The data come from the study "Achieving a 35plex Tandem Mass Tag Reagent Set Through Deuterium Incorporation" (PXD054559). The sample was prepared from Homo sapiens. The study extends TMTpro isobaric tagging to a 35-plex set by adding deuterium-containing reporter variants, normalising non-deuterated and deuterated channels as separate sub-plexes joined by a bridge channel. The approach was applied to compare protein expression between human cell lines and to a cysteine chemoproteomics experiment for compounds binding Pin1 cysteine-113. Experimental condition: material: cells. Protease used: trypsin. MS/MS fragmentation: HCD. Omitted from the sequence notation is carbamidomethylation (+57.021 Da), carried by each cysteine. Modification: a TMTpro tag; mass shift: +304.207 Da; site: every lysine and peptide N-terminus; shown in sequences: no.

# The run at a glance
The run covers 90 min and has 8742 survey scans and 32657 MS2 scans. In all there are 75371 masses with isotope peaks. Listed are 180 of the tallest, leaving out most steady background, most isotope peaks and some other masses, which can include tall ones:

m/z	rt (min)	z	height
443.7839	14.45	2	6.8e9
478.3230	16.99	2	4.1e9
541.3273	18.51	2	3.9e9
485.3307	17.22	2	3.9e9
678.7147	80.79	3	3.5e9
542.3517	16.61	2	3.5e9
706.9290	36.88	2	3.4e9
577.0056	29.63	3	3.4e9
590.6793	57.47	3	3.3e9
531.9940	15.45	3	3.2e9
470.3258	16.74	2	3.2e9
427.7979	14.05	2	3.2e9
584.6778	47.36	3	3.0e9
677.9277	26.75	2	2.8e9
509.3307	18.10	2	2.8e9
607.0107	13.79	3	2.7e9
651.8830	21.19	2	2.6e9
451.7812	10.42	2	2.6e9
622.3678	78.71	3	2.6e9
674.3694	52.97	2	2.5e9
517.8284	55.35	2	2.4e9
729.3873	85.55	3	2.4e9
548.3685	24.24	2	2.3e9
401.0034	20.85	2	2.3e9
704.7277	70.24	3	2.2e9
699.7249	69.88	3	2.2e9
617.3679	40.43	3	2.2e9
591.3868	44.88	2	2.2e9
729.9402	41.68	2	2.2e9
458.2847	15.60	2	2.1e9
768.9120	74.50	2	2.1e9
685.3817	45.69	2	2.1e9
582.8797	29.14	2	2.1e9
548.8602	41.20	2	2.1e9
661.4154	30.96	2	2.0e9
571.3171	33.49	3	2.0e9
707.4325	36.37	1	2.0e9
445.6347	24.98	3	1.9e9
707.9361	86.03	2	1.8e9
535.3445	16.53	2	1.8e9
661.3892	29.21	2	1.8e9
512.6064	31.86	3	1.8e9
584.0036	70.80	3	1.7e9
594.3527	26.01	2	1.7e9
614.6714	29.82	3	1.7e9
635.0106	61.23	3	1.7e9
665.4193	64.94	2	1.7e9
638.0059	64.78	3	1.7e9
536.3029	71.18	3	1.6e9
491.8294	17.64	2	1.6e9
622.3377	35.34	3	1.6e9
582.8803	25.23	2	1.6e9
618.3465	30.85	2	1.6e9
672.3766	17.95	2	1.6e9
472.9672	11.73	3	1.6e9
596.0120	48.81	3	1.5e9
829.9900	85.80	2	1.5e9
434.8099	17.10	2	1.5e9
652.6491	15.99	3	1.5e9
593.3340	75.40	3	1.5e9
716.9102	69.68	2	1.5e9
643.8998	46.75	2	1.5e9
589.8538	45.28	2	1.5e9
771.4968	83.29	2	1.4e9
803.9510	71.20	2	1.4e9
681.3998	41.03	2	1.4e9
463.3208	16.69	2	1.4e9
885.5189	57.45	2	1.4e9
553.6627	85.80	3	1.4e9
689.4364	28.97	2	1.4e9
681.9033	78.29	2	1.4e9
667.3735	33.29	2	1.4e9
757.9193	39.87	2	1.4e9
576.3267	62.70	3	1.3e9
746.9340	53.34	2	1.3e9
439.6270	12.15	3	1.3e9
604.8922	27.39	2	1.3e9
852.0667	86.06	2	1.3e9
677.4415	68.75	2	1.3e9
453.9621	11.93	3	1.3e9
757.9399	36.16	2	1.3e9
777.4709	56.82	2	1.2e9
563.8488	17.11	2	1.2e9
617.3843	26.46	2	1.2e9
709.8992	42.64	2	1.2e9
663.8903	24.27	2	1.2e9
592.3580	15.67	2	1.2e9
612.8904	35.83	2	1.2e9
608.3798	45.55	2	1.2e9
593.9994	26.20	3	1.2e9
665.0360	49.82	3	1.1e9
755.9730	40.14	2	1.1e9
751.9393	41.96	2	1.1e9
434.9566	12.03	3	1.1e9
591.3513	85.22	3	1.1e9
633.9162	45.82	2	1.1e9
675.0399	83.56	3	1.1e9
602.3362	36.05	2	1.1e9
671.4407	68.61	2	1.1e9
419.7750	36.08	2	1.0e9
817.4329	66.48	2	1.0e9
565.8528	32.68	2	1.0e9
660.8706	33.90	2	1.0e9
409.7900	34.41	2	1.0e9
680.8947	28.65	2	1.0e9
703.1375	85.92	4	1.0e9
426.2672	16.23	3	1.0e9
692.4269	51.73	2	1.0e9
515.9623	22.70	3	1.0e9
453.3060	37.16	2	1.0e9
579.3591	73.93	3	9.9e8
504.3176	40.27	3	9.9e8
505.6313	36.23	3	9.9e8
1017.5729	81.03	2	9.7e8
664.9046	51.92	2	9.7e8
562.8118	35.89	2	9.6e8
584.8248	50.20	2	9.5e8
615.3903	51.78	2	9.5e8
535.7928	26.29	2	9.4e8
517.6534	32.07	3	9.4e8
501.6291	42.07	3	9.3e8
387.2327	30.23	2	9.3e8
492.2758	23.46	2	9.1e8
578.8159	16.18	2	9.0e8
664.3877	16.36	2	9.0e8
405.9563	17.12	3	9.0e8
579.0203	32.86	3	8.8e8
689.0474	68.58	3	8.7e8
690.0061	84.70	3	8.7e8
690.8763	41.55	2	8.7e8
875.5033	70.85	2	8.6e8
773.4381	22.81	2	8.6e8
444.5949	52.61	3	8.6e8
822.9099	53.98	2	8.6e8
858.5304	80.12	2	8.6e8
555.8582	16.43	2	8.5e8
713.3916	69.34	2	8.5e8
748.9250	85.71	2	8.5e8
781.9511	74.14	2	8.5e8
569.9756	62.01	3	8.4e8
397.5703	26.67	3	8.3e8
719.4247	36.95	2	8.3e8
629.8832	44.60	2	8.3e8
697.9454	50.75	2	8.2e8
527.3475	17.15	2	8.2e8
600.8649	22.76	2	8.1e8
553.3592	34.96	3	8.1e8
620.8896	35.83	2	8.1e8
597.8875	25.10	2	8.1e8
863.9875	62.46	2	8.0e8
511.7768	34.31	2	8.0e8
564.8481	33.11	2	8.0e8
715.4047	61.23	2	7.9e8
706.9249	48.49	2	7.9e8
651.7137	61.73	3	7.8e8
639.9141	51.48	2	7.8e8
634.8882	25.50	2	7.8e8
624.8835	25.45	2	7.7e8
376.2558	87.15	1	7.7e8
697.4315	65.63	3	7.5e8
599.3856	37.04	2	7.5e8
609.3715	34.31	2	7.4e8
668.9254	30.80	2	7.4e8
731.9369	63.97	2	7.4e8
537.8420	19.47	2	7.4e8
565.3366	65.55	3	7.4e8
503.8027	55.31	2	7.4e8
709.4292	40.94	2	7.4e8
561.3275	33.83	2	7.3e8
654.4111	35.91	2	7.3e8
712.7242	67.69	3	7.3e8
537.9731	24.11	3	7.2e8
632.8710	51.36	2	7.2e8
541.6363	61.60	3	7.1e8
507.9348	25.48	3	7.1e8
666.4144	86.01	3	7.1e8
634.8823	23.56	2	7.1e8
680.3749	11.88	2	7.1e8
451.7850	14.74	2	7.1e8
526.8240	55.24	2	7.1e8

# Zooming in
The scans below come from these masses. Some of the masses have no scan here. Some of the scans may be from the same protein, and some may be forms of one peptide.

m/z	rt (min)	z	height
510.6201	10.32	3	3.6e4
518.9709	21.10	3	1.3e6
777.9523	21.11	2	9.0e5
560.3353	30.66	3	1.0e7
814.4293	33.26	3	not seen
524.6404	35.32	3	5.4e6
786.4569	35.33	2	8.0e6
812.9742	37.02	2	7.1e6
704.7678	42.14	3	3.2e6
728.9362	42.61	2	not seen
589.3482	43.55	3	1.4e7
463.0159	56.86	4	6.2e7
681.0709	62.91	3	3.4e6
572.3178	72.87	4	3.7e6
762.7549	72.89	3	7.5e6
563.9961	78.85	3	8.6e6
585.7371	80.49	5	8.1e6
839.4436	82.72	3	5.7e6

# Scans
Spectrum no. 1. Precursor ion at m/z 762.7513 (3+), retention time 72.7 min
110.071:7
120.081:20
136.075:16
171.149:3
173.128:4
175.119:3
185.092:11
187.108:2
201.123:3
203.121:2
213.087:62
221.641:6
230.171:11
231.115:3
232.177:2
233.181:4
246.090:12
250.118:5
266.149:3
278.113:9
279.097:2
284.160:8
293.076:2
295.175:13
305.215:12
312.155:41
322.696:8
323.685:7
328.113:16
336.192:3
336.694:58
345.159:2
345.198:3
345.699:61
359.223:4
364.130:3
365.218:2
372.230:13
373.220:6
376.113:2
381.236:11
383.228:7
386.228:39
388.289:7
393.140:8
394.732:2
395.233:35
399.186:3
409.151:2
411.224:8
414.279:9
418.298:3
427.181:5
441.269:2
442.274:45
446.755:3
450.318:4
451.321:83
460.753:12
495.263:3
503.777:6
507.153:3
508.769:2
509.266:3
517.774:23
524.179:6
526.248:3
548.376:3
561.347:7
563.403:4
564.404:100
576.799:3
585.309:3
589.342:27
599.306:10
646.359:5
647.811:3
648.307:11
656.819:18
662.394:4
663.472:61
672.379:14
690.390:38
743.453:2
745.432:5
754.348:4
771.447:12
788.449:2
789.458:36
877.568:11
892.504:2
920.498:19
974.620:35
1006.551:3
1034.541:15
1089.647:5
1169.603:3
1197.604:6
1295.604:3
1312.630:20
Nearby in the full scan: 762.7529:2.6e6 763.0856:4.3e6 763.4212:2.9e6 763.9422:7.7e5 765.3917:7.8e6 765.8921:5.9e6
ID: HFTVMNYDPDVVLK
Certainty: 0.99
Source protein: Tubulin--tyrosine ligase-like protein 12 (TTLL12, Q14166)
What each peak is:
- y2, 564.40
- y1, 451.32
- internal-DP, 213.09
- y3, 663.47
- b3++, 345.70
- b3-H2O++, 336.69
- b1, 442.27
- internal-PDV, 312.16
- b4-H2O++, 386.23
- b3, 690.39
- b4, 789.46
- b4++, 395.23
- y6, 974.62
- b2, 589.34
- b6++, 517.77
- immonium F, 120.08
- b8, 1312.63
- b5, 920.50
- b8++, 656.82
- internal-DPD, 328.11
- immonium Y, 136.08
- b6, 1034.54
- b3-H2O, 672.38
- b2++, 295.18
- b4-H2O, 771.45
- b5++, 460.75
- internal-MN, 246.09
- whole tag, 305.22
- b8-NH3++, 648.31
- y5, 877.57
- internal-DP-CO, 185.09
- b7++, 599.31
- a1, 414.28
- internal-NY, 278.11
- internal-PDVV, 411.22
- internal-NYD, 393.14
- a2, 561.35
- immonium H, 110.07
- b7, 1197.60
- internal-MNYD, 524.18
- b1++, 221.64
- internal-DPDV, 427.18
- y7, 1089.65
- internal-NY-CO, 250.12
- a3, 662.39
- internal-TV-CO, 173.13
- b10-NH3++, 754.35
- b8-NH3, 1295.60
- a7, 1169.60
- b6-NH3++, 509.27
- b8-H2O++, 647.81
- internal-VM, 231.12
- a6, 1006.55
- internal-TV, 201.12
- internal-VMN, 345.16
- a5, 892.50
- internal-MNY, 409.15
- internal-YD, 279.10
- internal-VM-CO, 203.12
- b6-H2O++, 508.77

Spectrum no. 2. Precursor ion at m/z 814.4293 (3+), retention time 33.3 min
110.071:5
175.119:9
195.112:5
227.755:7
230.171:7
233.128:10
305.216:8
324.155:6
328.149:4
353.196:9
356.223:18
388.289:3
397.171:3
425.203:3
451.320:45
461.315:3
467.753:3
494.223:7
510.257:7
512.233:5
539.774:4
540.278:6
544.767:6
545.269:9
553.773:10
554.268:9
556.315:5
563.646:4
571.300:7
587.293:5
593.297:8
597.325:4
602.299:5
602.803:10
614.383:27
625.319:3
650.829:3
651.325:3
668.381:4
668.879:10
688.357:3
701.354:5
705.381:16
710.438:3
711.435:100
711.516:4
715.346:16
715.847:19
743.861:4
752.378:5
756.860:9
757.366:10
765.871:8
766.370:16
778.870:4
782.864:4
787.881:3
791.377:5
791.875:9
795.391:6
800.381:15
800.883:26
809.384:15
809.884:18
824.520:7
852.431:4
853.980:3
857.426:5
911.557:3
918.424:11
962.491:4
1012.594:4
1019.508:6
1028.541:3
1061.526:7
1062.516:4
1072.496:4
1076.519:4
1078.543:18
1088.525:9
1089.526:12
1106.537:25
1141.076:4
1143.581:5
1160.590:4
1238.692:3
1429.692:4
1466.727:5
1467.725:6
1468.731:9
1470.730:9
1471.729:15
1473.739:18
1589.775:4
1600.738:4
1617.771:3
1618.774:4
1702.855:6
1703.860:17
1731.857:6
ID: REDQEGSPPETSLPYK
Certainty: 0.99
Source protein: Myb-related protein B (MYBL2, P10244)
What each peak is:
- y3, 711.44
- y1, 451.32
- y2, 614.38
- b12-H2O++ 13C, 800.88
- b7, 1106.54
- b10++ 13C, 715.85
- a7, 1078.54
- y3++, 356.22
- b12++ 13C, 809.88
- b10++, 715.35
- b3, 705.38
- b12++, 809.38
- b12-H2O++, 800.38
- b7-H2O 13C, 1089.53
- b7++, 553.77
- b11-NH3++, 757.37
- b3++, 353.20
- b7-H2O, 1088.53
- b11-H2O++, 756.86
- b11++, 765.87
- b8-H2O++, 593.30
- whole tag, 305.22
- b6++, 510.26
- y4, 824.52
- b7-H2O++, 544.77
- internal-PPE, 324.16
- b6, 1019.51
- internal-PP, 195.11
- b8++, 602.30
- internal-PPETS, 512.23
- b5, 962.49
- b12 13C, 1618.77
- y9++, 668.38
- y6, 1012.59
- b10, 1429.69
- a12, 1589.78
- b12-NH3, 1600.74
- internal-PET, 328.15
- b12, 1617.77
- b9++ 13C, 651.33
- internal-PPETSL, 625.32
- y5, 911.56
- y8, 1238.69
- b1, 461.32
- b3-NH3, 688.36
- b9++, 650.83
- internal-PPET, 425.20

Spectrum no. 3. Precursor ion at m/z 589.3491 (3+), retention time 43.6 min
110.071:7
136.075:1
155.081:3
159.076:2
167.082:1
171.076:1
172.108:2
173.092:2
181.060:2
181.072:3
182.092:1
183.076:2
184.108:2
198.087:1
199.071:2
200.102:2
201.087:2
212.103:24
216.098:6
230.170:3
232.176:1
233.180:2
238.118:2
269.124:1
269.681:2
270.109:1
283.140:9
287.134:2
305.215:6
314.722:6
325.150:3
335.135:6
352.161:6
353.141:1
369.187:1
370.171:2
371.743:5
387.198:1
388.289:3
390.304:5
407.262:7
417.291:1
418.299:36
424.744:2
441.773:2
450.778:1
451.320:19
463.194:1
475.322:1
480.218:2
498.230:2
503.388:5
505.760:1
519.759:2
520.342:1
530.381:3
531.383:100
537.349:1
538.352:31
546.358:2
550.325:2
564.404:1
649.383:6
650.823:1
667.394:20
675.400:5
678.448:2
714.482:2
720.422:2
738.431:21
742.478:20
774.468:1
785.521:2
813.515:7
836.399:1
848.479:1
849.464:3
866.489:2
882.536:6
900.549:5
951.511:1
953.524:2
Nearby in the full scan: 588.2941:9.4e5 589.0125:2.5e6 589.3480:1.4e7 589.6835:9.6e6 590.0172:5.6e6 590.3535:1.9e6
ID: LIPNASQAESK
Certainty: 0.99
Source protein: 14-3-3 protein zeta/delta (YWHAZ, P63104)
What each peak is:
- b2, 531.38
- b1, 418.30
- y2, 538.35
- internal-PN, 212.10
- y4, 738.43
- y3, 667.39
- b4, 742.48
- y1, 451.32
- internal-PNA, 283.14
- b5, 813.52
- internal-SQ, 216.10
- b6-H2O, 882.54
- whole tag, 305.22
- y3-H2O, 649.38
- a2, 503.39
- a1, 390.30
- b6, 900.55
- y5-NH3, 849.46
- y5, 866.49
- internal-ASQ, 287.13
- internal-PN-CO, 184.11
- y4-H2O, 720.42
- internal-AE, 201.09
- internal-AE-H2O, 183.08
- internal-AS, 159.08
- internal-QA, 200.10
- y6, 953.52
- internal-PNASQ, 498.23
- y5-H2O++, 424.74
- internal-AE-CO, 173.09
- a4, 714.48
- y2++, 269.68
- internal-QA-CO, 172.11
- internal-PNAS, 370.17
- a5, 785.52
- y2-H2O, 520.34
- internal-SQ-H2O, 198.09
- internal-ASQ-H2O, 269.12
- y5-H2O, 848.48

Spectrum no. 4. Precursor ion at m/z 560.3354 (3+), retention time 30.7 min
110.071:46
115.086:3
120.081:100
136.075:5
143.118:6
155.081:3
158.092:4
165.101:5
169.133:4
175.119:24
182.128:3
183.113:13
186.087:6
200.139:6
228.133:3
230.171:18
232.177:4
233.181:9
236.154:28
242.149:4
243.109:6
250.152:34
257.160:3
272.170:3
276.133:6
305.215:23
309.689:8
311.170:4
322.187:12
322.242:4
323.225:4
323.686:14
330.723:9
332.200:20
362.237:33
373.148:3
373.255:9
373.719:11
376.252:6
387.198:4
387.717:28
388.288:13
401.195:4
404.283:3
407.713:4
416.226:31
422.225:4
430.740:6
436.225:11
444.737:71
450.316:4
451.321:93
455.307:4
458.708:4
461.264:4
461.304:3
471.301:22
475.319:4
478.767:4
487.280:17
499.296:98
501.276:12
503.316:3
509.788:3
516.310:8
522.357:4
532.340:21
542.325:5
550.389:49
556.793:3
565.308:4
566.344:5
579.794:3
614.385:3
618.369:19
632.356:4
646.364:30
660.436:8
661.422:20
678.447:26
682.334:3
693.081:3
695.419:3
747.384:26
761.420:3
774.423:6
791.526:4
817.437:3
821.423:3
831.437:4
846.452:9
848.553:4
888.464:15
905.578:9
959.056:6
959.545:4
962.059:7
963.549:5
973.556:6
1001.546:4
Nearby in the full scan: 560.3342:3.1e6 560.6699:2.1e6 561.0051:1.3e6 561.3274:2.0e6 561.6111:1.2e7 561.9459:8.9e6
ID: GHFQGGIQVK
Certainty: 0.99
Source protein: Protein DBF4 homolog A (DBF4, Q9UBU7)
What each peak is:
- immonium F, 120.08
- b2, 499.30
- y1, 451.32
- b6++, 444.74
- y2, 550.39
- immonium H, 110.07
- b2++, 250.15
- b1, 362.24
- b5++, 416.23
- b3, 646.36
- b4++, 387.72
- y3, 678.45
- whole tag, 305.22
- a2, 471.30
- y3-NH3, 661.42
- a3, 618.37
- b6, 888.46
- b3++, 323.69
- b7++, 501.28
- b6-NH3++, 436.23
- y6, 905.58
- y3-H2O, 660.44
- b4, 774.42
- a7, 973.56
- internal-QGG, 243.11
- internal-QV-CO, 200.14
- internal-QG, 186.09
- internal-FQ, 276.13
- y5, 848.55
- y4, 791.53
- b7, 1001.55
- b5, 831.44
- b5-NH3++, 407.71
- internal-IQ, 242.15
- b8++, 565.31
- internal-QG-CO, 158.09
- internal-QV, 228.13
- b8-NH3++, 556.79

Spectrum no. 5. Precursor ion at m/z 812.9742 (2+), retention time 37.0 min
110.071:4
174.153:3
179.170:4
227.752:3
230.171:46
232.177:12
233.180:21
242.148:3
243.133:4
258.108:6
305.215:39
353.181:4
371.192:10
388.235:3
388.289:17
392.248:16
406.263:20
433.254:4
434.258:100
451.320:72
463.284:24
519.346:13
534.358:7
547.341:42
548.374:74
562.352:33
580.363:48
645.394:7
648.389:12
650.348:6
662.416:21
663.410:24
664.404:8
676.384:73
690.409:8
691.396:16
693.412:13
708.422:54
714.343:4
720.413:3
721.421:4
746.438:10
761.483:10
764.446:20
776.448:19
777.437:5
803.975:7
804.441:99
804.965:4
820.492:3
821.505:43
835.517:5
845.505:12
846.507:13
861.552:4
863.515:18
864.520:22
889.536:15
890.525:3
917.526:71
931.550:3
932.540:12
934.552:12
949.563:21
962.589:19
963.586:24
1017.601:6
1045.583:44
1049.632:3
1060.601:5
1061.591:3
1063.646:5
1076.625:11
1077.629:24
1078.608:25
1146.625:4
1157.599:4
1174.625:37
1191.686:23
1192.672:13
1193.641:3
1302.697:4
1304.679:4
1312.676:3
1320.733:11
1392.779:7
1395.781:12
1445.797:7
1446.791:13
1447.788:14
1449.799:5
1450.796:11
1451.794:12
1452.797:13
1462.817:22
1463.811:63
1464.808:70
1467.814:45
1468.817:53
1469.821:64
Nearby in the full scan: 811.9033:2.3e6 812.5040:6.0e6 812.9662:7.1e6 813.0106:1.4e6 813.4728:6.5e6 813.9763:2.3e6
ID: EIEQLQEK
Certainty: 0.99
Source protein: Protein MIS12 homolog (MIS12, Q9H081)
What each peak is:
- b1, 434.26
- b4, 804.44
- b3, 676.38
- y1, 451.32
- b5, 917.53
- y3, 708.42
- y2, 580.36
- b6, 1045.58
- y4, 821.51
- b2, 547.34
- whole tag, 305.22
- b7, 1174.63
- y2-H2O, 562.35
- y6, 1078.61
- y7, 1191.69
- y5, 949.56
- a1, 406.26
- a4, 776.45
- y3-NH3, 691.40
- a5, 889.54
- a2, 519.35
- y5-NH3, 932.54
- a3, 648.39
- internal-IEQ, 371.19
- y3-H2O, 690.41
- precursor-H2O++, 803.98
- internal-EQ, 258.11
- y6-H2O, 1060.60
- a7, 1146.63
- internal-IE, 243.13
- b7-NH3, 1157.60
- internal-IEQ-H2O, 353.18
- internal-QL, 242.15
- y5-H2O, 931.55
Looks chimeric with: SAVTTVVNPK [z=2] - b2 463.28, y2 548.37, y3 662.42, y4 761.48, b5 764.45, b6 863.52, b7 962.59, b8 1076.63

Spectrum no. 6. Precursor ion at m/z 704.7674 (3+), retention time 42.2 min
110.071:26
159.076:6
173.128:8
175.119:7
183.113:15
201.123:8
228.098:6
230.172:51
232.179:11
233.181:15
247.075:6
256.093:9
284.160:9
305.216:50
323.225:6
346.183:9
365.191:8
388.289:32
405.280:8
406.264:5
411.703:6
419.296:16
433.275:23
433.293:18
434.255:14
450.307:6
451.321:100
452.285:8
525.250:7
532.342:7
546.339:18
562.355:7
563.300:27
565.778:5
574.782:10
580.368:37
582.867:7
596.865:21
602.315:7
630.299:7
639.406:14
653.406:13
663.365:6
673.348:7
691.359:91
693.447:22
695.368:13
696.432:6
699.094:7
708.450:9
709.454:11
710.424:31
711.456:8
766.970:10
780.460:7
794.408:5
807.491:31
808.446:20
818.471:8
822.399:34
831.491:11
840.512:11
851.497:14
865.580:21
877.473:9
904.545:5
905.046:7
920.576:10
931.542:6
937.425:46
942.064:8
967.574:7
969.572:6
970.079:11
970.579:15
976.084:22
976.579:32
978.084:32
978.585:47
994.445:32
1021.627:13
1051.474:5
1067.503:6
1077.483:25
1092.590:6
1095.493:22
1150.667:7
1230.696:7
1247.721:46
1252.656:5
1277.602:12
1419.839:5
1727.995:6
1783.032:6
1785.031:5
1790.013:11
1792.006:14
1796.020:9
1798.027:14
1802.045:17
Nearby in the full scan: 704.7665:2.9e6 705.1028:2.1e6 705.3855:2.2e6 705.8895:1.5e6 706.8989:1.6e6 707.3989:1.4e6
ID: QKPETLNLEK
Certainty: 0.99
Source protein: Spindle and centriole-associated protein 1 (SPICE1, Q8N0Z3)
What each peak is:
- y1, 451.32
- whole tag, 305.22
- y8, 1247.72
- y2, 580.37
- b7++, 710.42
- y4, 807.49
- b1, 433.28
- y3, 693.45
- b5++, 596.87
- b2, 865.58
- b2++, 433.29
- b4++, 546.34
- b6++, 653.41
- y6, 1021.63
- b9++, 831.49
- y9++, 840.51
- b8++, 766.97
- y5, 920.58
- a1, 405.28
- y8-NH3, 1230.70
- precursor-NH3+++, 699.09
- y2-H2O, 562.36
- y7, 1150.67
- b7, 1419.84

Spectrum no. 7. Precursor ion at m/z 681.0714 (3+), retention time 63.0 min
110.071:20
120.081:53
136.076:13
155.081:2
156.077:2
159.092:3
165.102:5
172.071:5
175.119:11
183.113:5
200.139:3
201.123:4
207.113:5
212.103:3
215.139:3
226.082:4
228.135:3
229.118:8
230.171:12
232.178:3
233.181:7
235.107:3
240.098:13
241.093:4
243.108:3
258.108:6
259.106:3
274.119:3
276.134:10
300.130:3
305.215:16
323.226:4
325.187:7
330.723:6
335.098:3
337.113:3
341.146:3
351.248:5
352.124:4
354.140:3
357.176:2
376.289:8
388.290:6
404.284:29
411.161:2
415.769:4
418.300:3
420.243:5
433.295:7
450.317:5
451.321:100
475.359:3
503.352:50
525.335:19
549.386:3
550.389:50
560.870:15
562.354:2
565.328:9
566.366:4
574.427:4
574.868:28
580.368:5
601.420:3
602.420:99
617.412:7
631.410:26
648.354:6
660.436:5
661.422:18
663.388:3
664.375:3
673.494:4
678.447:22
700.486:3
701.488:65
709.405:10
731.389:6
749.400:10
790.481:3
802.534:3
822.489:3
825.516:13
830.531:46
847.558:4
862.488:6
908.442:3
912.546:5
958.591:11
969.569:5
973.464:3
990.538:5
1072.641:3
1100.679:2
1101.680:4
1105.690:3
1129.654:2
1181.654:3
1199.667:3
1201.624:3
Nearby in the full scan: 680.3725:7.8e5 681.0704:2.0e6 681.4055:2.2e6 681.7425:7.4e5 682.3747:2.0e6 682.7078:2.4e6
ID: VVVVEQNGSFQVK
Certainty: 0.99
Source protein: Zinc finger protein 740 (ZNF740, Q8NDX6)
What each peak is:
- y1, 451.32
- b3, 602.42
- b4, 701.49
- immonium F, 120.08
- b2, 503.35
- y2, 550.39
- b5, 830.53
- b1, 404.28
- y3, 678.45
- y3-NH3, 661.42
- whole tag, 305.22
- internal-EQ-H2O, 240.10
- y4, 825.52
- b6, 958.59
- internal-FQ, 276.13
- a1, 376.29
- internal-VE, 229.12
- internal-EQ, 258.11
- internal-SF-CO, 207.11
- y5, 912.55
- y6, 969.57
- internal-NG, 172.07
- y3-H2O, 660.44
- a3, 574.43
- internal-NGS-H2O, 241.09
- a4, 673.49
- internal-VE-CO, 201.12
- internal-QN, 243.11
- internal-QV-CO, 200.14
- b9-NH3, 1199.67
- b7, 1072.64
- internal-QNG, 300.13
- a5, 802.53
- internal-NGS, 259.11
- internal-SF, 235.11
- a2, 475.36
- internal-QV, 228.14
- internal-VEQ, 357.18
- b8, 1129.65

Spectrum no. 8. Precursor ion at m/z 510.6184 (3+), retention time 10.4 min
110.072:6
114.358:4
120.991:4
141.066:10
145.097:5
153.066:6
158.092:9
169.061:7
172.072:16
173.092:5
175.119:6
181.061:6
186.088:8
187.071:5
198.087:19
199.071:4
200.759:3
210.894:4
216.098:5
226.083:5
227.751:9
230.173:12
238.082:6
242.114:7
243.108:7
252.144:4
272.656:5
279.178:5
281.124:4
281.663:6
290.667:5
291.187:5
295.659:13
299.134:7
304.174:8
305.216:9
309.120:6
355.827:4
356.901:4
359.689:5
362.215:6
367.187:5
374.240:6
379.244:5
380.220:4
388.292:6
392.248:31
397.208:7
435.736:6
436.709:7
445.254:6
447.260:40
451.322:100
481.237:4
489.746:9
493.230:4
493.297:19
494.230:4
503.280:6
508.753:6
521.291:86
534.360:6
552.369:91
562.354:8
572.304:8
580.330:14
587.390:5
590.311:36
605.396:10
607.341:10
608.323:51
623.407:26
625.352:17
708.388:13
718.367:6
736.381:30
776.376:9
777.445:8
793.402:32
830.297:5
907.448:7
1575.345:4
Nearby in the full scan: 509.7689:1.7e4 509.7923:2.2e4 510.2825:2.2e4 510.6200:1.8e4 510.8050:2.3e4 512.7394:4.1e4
ID: SESQGNATK
Certainty: 0.99
Source protein: Sister chromatid cohesion protein PDS5 homolog A (PDS5A, Q29RF7)
What each peak is:
- y1, 451.32
- y2, 552.37
- b2, 521.29
- b3, 608.32
- b3-H2O, 590.31
- b5, 793.40
- b1, 392.25
- b4, 736.38
- y3, 623.41
- a2, 493.30
- internal-SQ-H2O, 198.09
- internal-GN, 172.07
- a3, 580.33
- a4, 708.39
- y3-H2O, 605.40
- internal-QG-CO, 158.09
- whole tag, 305.22
- b5-NH3, 776.38
- internal-QG, 186.09
- y5-NH3, 777.45
- b6, 907.45
- internal-GNA, 243.11
- b4-H2O, 718.37
- y2-H2O, 534.36
- b2-H2O, 503.28
- internal-AT-CO, 145.10
- internal-AT, 173.09
- internal-SQ, 216.10

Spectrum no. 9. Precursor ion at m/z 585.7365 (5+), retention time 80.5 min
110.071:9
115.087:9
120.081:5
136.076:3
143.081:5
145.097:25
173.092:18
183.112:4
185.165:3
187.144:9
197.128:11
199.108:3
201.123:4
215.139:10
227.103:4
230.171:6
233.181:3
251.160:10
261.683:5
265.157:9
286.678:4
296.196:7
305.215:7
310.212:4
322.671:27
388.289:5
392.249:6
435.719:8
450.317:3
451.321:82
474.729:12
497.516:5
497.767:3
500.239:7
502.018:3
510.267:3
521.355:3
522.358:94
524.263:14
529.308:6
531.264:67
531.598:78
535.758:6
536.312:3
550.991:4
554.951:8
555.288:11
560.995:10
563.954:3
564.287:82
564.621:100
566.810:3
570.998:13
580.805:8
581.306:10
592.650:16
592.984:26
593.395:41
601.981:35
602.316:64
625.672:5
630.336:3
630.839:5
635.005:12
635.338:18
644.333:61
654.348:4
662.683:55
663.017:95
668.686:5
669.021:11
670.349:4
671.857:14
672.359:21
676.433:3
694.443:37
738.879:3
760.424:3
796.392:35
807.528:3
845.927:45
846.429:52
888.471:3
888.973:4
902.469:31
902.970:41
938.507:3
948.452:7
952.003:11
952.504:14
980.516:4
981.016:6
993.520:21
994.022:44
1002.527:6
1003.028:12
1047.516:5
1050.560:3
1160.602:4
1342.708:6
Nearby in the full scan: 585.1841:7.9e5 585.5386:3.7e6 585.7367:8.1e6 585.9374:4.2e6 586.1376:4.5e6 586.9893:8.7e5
ID: SHDPEEAIRHDVIVTIITAAK at M+1
Certainty: 0.99
Source protein: Sister chromatid cohesion protein PDS5 homolog A (PDS5A, Q29RF7)
What each peak is:
- b12+++ 13C, 564.62
- y2, 522.36
- b12+++, 564.29
- y1, 451.32
- b11+++ 13C, 531.60
- b11+++, 531.26
- b13+++ 13C, 602.32
- b3, 644.33
- b12++ 13C, 846.43
- b12++, 845.93
- b15-NH3++, 994.02
- y3, 593.40
- b13++ 13C, 902.97
- y4, 694.44
- b11++, 796.39
- b13+++, 601.98
- b13++, 902.47
- b3++, 322.67
- internal-TA-CO, 145.10
- b15-H2O++, 993.52
- b14+++ 13C, 635.34
- internal-TA, 173.09
- b14++ 13C, 952.50
- b15++ 13C, 1003.03
- b14+++, 635.01
- b15+++ 13C, 669.02
- b14++, 952.00
- internal-TI-H2O, 197.13
- internal-TI, 215.14
- internal-TI-CO, 187.14
- immonium H, 110.07
- internal-AA-CO, 115.09
- b2++, 265.16
- b5++, 435.72
- b6++, 500.24
- whole tag, 305.22
- b1, 392.25
- b2, 529.31
- b15++, 1002.53
- b7++, 535.76
- b15+++, 668.69
- y2++, 261.68
- internal-AA, 143.08
- internal-VT, 201.12
- internal-VT-H2O, 183.11
- b9++, 670.35
- internal-PE, 227.10
- b16-NH3++, 1050.56
- internal-PE-CO, 199.11
- y4-H2O, 676.43
- y5, 807.53
- b10++, 738.88

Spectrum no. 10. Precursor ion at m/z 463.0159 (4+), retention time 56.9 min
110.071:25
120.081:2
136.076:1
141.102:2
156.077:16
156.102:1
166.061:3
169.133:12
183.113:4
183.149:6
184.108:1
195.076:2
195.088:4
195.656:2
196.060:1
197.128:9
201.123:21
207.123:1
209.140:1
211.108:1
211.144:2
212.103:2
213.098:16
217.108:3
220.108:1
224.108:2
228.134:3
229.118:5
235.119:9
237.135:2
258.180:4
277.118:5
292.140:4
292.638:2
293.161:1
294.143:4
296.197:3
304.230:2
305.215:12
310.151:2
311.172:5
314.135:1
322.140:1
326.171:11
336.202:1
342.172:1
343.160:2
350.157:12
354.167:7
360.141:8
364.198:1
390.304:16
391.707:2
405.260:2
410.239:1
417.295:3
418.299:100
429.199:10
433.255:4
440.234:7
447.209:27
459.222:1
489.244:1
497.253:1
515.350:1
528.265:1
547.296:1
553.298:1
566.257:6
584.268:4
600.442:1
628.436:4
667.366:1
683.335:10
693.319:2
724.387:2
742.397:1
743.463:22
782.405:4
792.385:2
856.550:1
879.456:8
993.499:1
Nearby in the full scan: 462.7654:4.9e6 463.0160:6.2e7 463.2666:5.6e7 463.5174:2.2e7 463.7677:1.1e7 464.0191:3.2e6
ID: LPLDINPVVHPHGH
Certainty: 0.99
Source protein: Tubulin--tyrosine ligase-like protein 12 (TTLL12, Q14166)
What each peak is:
- b1, 418.30
- y4, 447.21
- immonium H, 110.07
- b4, 743.46
- internal-LD-CO, 201.12
- y2, 213.10
- y1, 156.08
- a1, 390.30
- internal-PV-CO, 169.13
- whole tag, 305.22
- y3, 350.16
- internal-PLD, 326.17
- y4-H2O, 429.20
- y6, 683.34
- internal-HP, 235.12
- internal-PV, 197.13
- y8, 879.46
- y8++, 440.23
- internal-PL-CO, 183.15
- internal-LD, 229.12
- internal-NPV, 311.17
- internal-PHG, 292.14
- b3, 628.44
- y5, 584.27
- y2-H2O, 195.09
- internal-PVVH, 433.26
- y7, 782.41
- internal-PVV, 296.20
- internal-IN, 228.13
- y4++, 224.11
- internal-NP, 212.10
- y5++, 292.64
- internal-VH, 237.14
- internal-PL, 211.14
- y7++, 391.71
- internal-DIN, 343.16
- y6++, 342.17
- internal-VH-CO, 209.14
- b2, 515.35
- internal-HP-CO, 207.12
- y9++, 497.25
- internal-NPVV, 410.24
- internal-PLDIN, 553.30
- internal-PVVHPH, 667.37
- a3, 600.44
- y9, 993.50
- internal-VVH, 336.20
- internal-NP-CO, 184.11
- b5, 856.55

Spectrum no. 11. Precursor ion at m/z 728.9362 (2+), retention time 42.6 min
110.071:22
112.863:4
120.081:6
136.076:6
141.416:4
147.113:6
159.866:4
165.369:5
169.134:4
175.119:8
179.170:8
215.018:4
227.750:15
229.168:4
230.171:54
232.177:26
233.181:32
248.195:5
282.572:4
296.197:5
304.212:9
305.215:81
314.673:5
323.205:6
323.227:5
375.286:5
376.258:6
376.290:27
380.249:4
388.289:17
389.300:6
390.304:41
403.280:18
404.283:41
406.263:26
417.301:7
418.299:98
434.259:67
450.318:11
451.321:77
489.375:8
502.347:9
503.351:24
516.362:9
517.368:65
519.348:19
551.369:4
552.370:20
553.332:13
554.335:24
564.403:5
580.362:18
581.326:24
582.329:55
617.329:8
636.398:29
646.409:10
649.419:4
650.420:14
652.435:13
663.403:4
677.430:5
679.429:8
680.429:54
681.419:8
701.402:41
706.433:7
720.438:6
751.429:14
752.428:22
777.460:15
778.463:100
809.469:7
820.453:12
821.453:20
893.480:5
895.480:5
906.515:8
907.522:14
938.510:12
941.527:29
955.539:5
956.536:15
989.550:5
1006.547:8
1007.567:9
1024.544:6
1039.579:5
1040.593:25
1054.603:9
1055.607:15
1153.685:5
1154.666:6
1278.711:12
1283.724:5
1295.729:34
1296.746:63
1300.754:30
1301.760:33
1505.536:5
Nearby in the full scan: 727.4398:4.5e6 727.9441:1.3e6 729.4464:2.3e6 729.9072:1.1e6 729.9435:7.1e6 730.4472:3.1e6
ID: no reliable match

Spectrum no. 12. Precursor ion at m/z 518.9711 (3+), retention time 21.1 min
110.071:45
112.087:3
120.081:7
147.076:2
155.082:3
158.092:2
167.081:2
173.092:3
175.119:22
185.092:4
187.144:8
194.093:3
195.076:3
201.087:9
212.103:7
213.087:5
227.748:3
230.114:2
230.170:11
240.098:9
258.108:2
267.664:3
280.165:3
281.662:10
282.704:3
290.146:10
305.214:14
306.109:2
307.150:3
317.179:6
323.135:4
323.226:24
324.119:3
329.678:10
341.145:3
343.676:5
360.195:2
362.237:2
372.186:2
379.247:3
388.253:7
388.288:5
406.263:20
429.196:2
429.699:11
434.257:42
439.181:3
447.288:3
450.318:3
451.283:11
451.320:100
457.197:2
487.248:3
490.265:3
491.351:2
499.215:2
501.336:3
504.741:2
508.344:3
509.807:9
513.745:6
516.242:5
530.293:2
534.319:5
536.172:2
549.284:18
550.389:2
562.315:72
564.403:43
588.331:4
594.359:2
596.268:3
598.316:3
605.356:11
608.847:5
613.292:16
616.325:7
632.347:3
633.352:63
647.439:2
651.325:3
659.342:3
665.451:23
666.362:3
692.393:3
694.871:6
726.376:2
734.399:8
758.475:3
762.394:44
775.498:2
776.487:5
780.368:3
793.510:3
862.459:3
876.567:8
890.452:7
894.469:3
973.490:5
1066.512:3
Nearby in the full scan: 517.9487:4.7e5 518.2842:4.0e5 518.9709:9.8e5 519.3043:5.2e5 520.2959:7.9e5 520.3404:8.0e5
ID: EQAEQTLK
Certainty: 0.99
Source protein: Dachshund homolog 1 (DACH1, Q9UI36)
What each peak is:
- y1, 451.32
- b2, 562.32
- b3, 633.35
- b4, 762.39
- y2, 564.40
- b1, 434.26
- y3, 665.45
- a1, 406.26
- whole tag, 305.21
- a3, 605.36
- internal-EQ-H2O, 240.10
- internal-AE, 201.09
- a4, 734.40
- b3-NH3, 616.33
- y4-H2O++, 388.25
- internal-QT-H2O, 212.10
- b5, 890.45
- y4-NH3, 776.49
- b6-H2O, 973.49
- a2, 534.32
- y4, 793.51
- internal-AE-CO, 173.09
- a5, 862.46
- y2++, 282.70
- y4-H2O, 775.50
- internal-QT, 230.11
- internal-EQ, 258.11
- y3-H2O, 647.44

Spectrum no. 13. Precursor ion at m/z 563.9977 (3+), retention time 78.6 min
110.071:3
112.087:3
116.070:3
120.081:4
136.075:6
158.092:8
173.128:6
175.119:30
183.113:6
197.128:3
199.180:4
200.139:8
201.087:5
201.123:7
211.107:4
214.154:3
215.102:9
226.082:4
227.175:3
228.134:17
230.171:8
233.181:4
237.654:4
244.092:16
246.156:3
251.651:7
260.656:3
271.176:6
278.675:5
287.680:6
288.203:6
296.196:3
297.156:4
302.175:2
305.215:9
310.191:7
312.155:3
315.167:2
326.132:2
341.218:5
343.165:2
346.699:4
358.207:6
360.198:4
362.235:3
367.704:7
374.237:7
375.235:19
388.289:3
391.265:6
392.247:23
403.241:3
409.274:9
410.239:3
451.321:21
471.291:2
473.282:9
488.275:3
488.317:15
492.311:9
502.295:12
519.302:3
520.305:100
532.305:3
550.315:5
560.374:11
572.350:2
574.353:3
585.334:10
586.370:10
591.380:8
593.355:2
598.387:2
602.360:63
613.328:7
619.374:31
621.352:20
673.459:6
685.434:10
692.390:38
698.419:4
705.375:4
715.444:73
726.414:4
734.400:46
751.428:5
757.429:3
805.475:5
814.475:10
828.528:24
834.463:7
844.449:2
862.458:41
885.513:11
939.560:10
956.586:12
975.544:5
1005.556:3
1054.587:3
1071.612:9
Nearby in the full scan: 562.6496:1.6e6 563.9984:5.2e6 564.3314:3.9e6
ID: SQVDQLLNISLR
Certainty: 0.99
Source protein: Zinc finger protein 106 (ZNF106, Q9H2Y7)
What each peak is:
- b2, 520.31
- y6, 715.44
- y5, 602.36
- b4, 734.40
- b5, 862.46
- b3, 619.37
- y1, 175.12
- y7, 828.53
- b1, 392.25
- y3, 375.24
- internal-QV, 228.13
- internal-DQ, 244.09
- y4, 488.32
- b2-H2O, 502.30
- y8, 956.59
- y8-NH3, 939.56
- y5-NH3, 585.33
- internal-VD, 215.10
- whole tag, 305.22
- a2, 492.31
- y9, 1071.61
- internal-QV-CO, 200.14
- y1-NH3, 158.09
- a3, 591.38
- a5, 834.46
- internal-IS, 201.12
- internal-IS-CO, 173.13
- y3-NH3, 358.21
- internal-IS-H2O, 183.11
- y2, 288.20
- y2-NH3, 271.18
- b6, 975.54
- internal-LLN, 341.22
- internal-LL-CO, 199.18
- y6-NH3, 698.42
- internal-NIS-H2O, 297.16
- immonium R-NH3, 112.09
- internal-LL, 227.18
- y9-NH3, 1054.59
- internal-NIS, 315.17
- b5-H2O, 844.45
- y4-NH3, 471.29

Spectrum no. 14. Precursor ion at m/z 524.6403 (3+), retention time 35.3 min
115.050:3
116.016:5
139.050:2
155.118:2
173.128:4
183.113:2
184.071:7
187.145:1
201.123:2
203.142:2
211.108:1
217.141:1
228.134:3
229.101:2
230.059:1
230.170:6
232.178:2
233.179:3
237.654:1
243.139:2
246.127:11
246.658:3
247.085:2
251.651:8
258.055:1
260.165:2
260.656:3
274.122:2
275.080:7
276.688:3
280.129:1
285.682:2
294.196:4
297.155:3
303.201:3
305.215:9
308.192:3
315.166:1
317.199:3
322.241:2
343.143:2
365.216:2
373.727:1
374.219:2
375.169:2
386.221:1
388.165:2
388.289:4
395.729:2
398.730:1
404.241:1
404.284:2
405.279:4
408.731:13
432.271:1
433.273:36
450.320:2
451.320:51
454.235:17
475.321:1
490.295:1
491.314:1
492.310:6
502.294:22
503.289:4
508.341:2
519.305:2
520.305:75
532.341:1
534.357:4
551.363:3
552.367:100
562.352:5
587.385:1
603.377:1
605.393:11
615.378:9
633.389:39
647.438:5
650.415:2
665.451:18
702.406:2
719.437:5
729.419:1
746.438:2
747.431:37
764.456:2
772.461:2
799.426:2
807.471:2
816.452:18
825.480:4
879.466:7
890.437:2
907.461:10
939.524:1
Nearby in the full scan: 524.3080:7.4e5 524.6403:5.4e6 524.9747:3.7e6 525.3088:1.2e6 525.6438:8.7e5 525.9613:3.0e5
ID: QSLNCLTK
Certainty: 0.99
Source protein: Glutathione S-transferase LANCL1 (LANCL1, O43813)
What each peak is:
- y2, 552.37
- b2, 520.31
- y1, 451.32
- b3, 633.39
- b4, 747.43
- b1, 433.27
- b2-H2O, 502.29
- y3, 665.45
- a3, 605.39
- internal-CL-CO, 246.13
- b5, 907.46
- whole tag, 305.22
- b3-H2O, 615.38
- a5, 879.47
- internal-NC, 275.08
- a2, 492.31
- y3-H2O, 647.44
- a4, 719.44
- y4, 825.48
- internal-SL-CO, 173.13
- a1, 405.28
- y2-H2O, 534.36
- internal-LN, 228.13
- internal-SLN-H2O, 297.16
- y2++, 276.69
- internal-NC-CO, 247.09
- internal-CL, 274.12
- b5-NH3, 890.44
- internal-SL, 201.12
- internal-CLT, 375.17
- y4-H2O, 807.47
- internal-SL-H2O, 183.11
- internal-LNC, 388.17
- internal-SLN, 315.17
- y5, 939.52
- y4-H2O++, 404.24
- b4-H2O, 729.42

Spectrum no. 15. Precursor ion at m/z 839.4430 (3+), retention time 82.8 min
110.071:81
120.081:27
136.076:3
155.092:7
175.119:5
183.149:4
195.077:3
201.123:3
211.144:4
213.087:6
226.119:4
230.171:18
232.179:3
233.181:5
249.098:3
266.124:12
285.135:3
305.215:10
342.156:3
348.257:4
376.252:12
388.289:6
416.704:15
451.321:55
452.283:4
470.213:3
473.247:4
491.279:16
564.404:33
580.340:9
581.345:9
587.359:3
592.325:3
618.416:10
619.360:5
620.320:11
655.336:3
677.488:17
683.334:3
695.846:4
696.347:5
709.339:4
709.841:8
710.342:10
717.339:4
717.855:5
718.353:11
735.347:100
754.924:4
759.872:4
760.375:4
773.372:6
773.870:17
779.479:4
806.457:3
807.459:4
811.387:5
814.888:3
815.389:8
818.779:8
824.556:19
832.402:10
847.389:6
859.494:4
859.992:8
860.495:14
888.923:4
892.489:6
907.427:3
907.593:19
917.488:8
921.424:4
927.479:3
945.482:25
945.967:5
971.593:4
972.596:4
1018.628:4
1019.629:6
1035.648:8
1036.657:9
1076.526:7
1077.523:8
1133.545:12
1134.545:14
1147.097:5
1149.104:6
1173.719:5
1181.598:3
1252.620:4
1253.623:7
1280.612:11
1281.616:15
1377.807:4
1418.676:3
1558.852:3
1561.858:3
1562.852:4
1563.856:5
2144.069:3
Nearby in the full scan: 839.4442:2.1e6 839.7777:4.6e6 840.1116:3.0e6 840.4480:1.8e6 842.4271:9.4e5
ID: ADEDPIMGFHQM[Oxidation]FLLK
Certainty: 0.99
Source protein: Nuclear transport factor 2 (NUTF2, P61970)
What each peak is:
- b4, 735.35
- immonium H, 110.07
- y1, 451.32
- y2, 564.40
- immonium F, 120.08
- b6, 945.48
- y5-CH4SO, 907.59
- y4, 824.56
- y3, 677.49
- b2, 491.28
- b9 13C, 1281.62
- b8 13C, 1134.55
- internal-HQ, 266.12
- b8, 1133.55
- b1, 376.25
- b3, 620.32
- b9, 1280.61
- whole tag, 305.22
- b5, 832.40
- b10++ 13C2, 710.34
- y6-CH4SO 13C, 1036.66
- y6-CH4SO, 1035.65
- b7 13C, 1077.52
- a6, 917.49
- b10++ 13C, 709.84
- b7, 1076.53
- internal-DP, 213.09
- b11++, 773.37
- b4-H2O, 717.34
- b10++, 709.34
- a1, 348.26
- y5 13C, 972.60
- internal-PI-CO, 183.15
- y5, 971.59
- a9, 1252.62
- internal-PI, 211.14
- internal-GFH, 342.16
- internal-PIMGFH, 683.33
- internal-FH, 285.14
- internal-GFHQ, 470.21
- a3, 592.33
- b6-H2O, 927.48

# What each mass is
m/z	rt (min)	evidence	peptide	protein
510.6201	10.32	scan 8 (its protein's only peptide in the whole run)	SESQGNATK	PDS5A (rests on one peptide)
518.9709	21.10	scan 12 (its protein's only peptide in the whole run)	EQAEQTLK	DACH1 (rests on one peptide)
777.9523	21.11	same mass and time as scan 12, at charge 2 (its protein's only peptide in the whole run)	EQAEQTLK	DACH1 (rests on one peptide)
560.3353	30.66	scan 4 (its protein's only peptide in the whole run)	GHFQGGIQVK	DBF4 (rests on one peptide)
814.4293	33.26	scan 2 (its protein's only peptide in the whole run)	REDQEGSPPETSLPYK	MYBL2 (rests on one peptide)
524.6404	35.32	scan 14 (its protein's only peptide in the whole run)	QSLNCLTK	LANCL1 (rests on one peptide)
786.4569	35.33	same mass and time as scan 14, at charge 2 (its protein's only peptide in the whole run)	QSLNCLTK	LANCL1 (rests on one peptide)
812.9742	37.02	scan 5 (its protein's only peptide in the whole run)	EIEQLQEK	MIS12 (rests on one peptide)
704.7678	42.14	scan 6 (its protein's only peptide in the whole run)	QKPETLNLEK	SPICE1 (rests on one peptide)
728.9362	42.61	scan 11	no label	-
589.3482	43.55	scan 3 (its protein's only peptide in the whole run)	LIPNASQAESK	YWHAZ (rests on one peptide)
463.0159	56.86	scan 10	LPLDINPVVHPHGH	TTLL12
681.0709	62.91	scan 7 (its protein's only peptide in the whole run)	VVVVEQNGSFQVK	ZNF740 (rests on one peptide)
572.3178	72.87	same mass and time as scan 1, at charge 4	HFTVMNYDPDVVLK	TTLL12
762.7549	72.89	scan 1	HFTVMNYDPDVVLK	TTLL12
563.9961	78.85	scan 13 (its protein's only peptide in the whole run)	SQVDQLLNISLR	ZNF106 (rests on one peptide)
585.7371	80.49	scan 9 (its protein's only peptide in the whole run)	SHDPEEAIRHDVIVTIITAAK at M+1	PDS5A (rests on one peptide)
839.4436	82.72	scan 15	ADEDPIMGFHQM[Oxidation]FLLK	NUTF2

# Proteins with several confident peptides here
- Scans 1 and 10: 2 peptides of Tubulin--tyrosine ligase-like protein 12 (TTLL12, Q14166). These scans cover residues 290-303 and 511-524 of its 644 residues.
- Scans 8 and 9: 2 peptides of Sister chromatid cohesion protein PDS5 homolog A (PDS5A, Q29RF7). These scans cover residues 369-389 and 1276-1284 of its 1337 residues.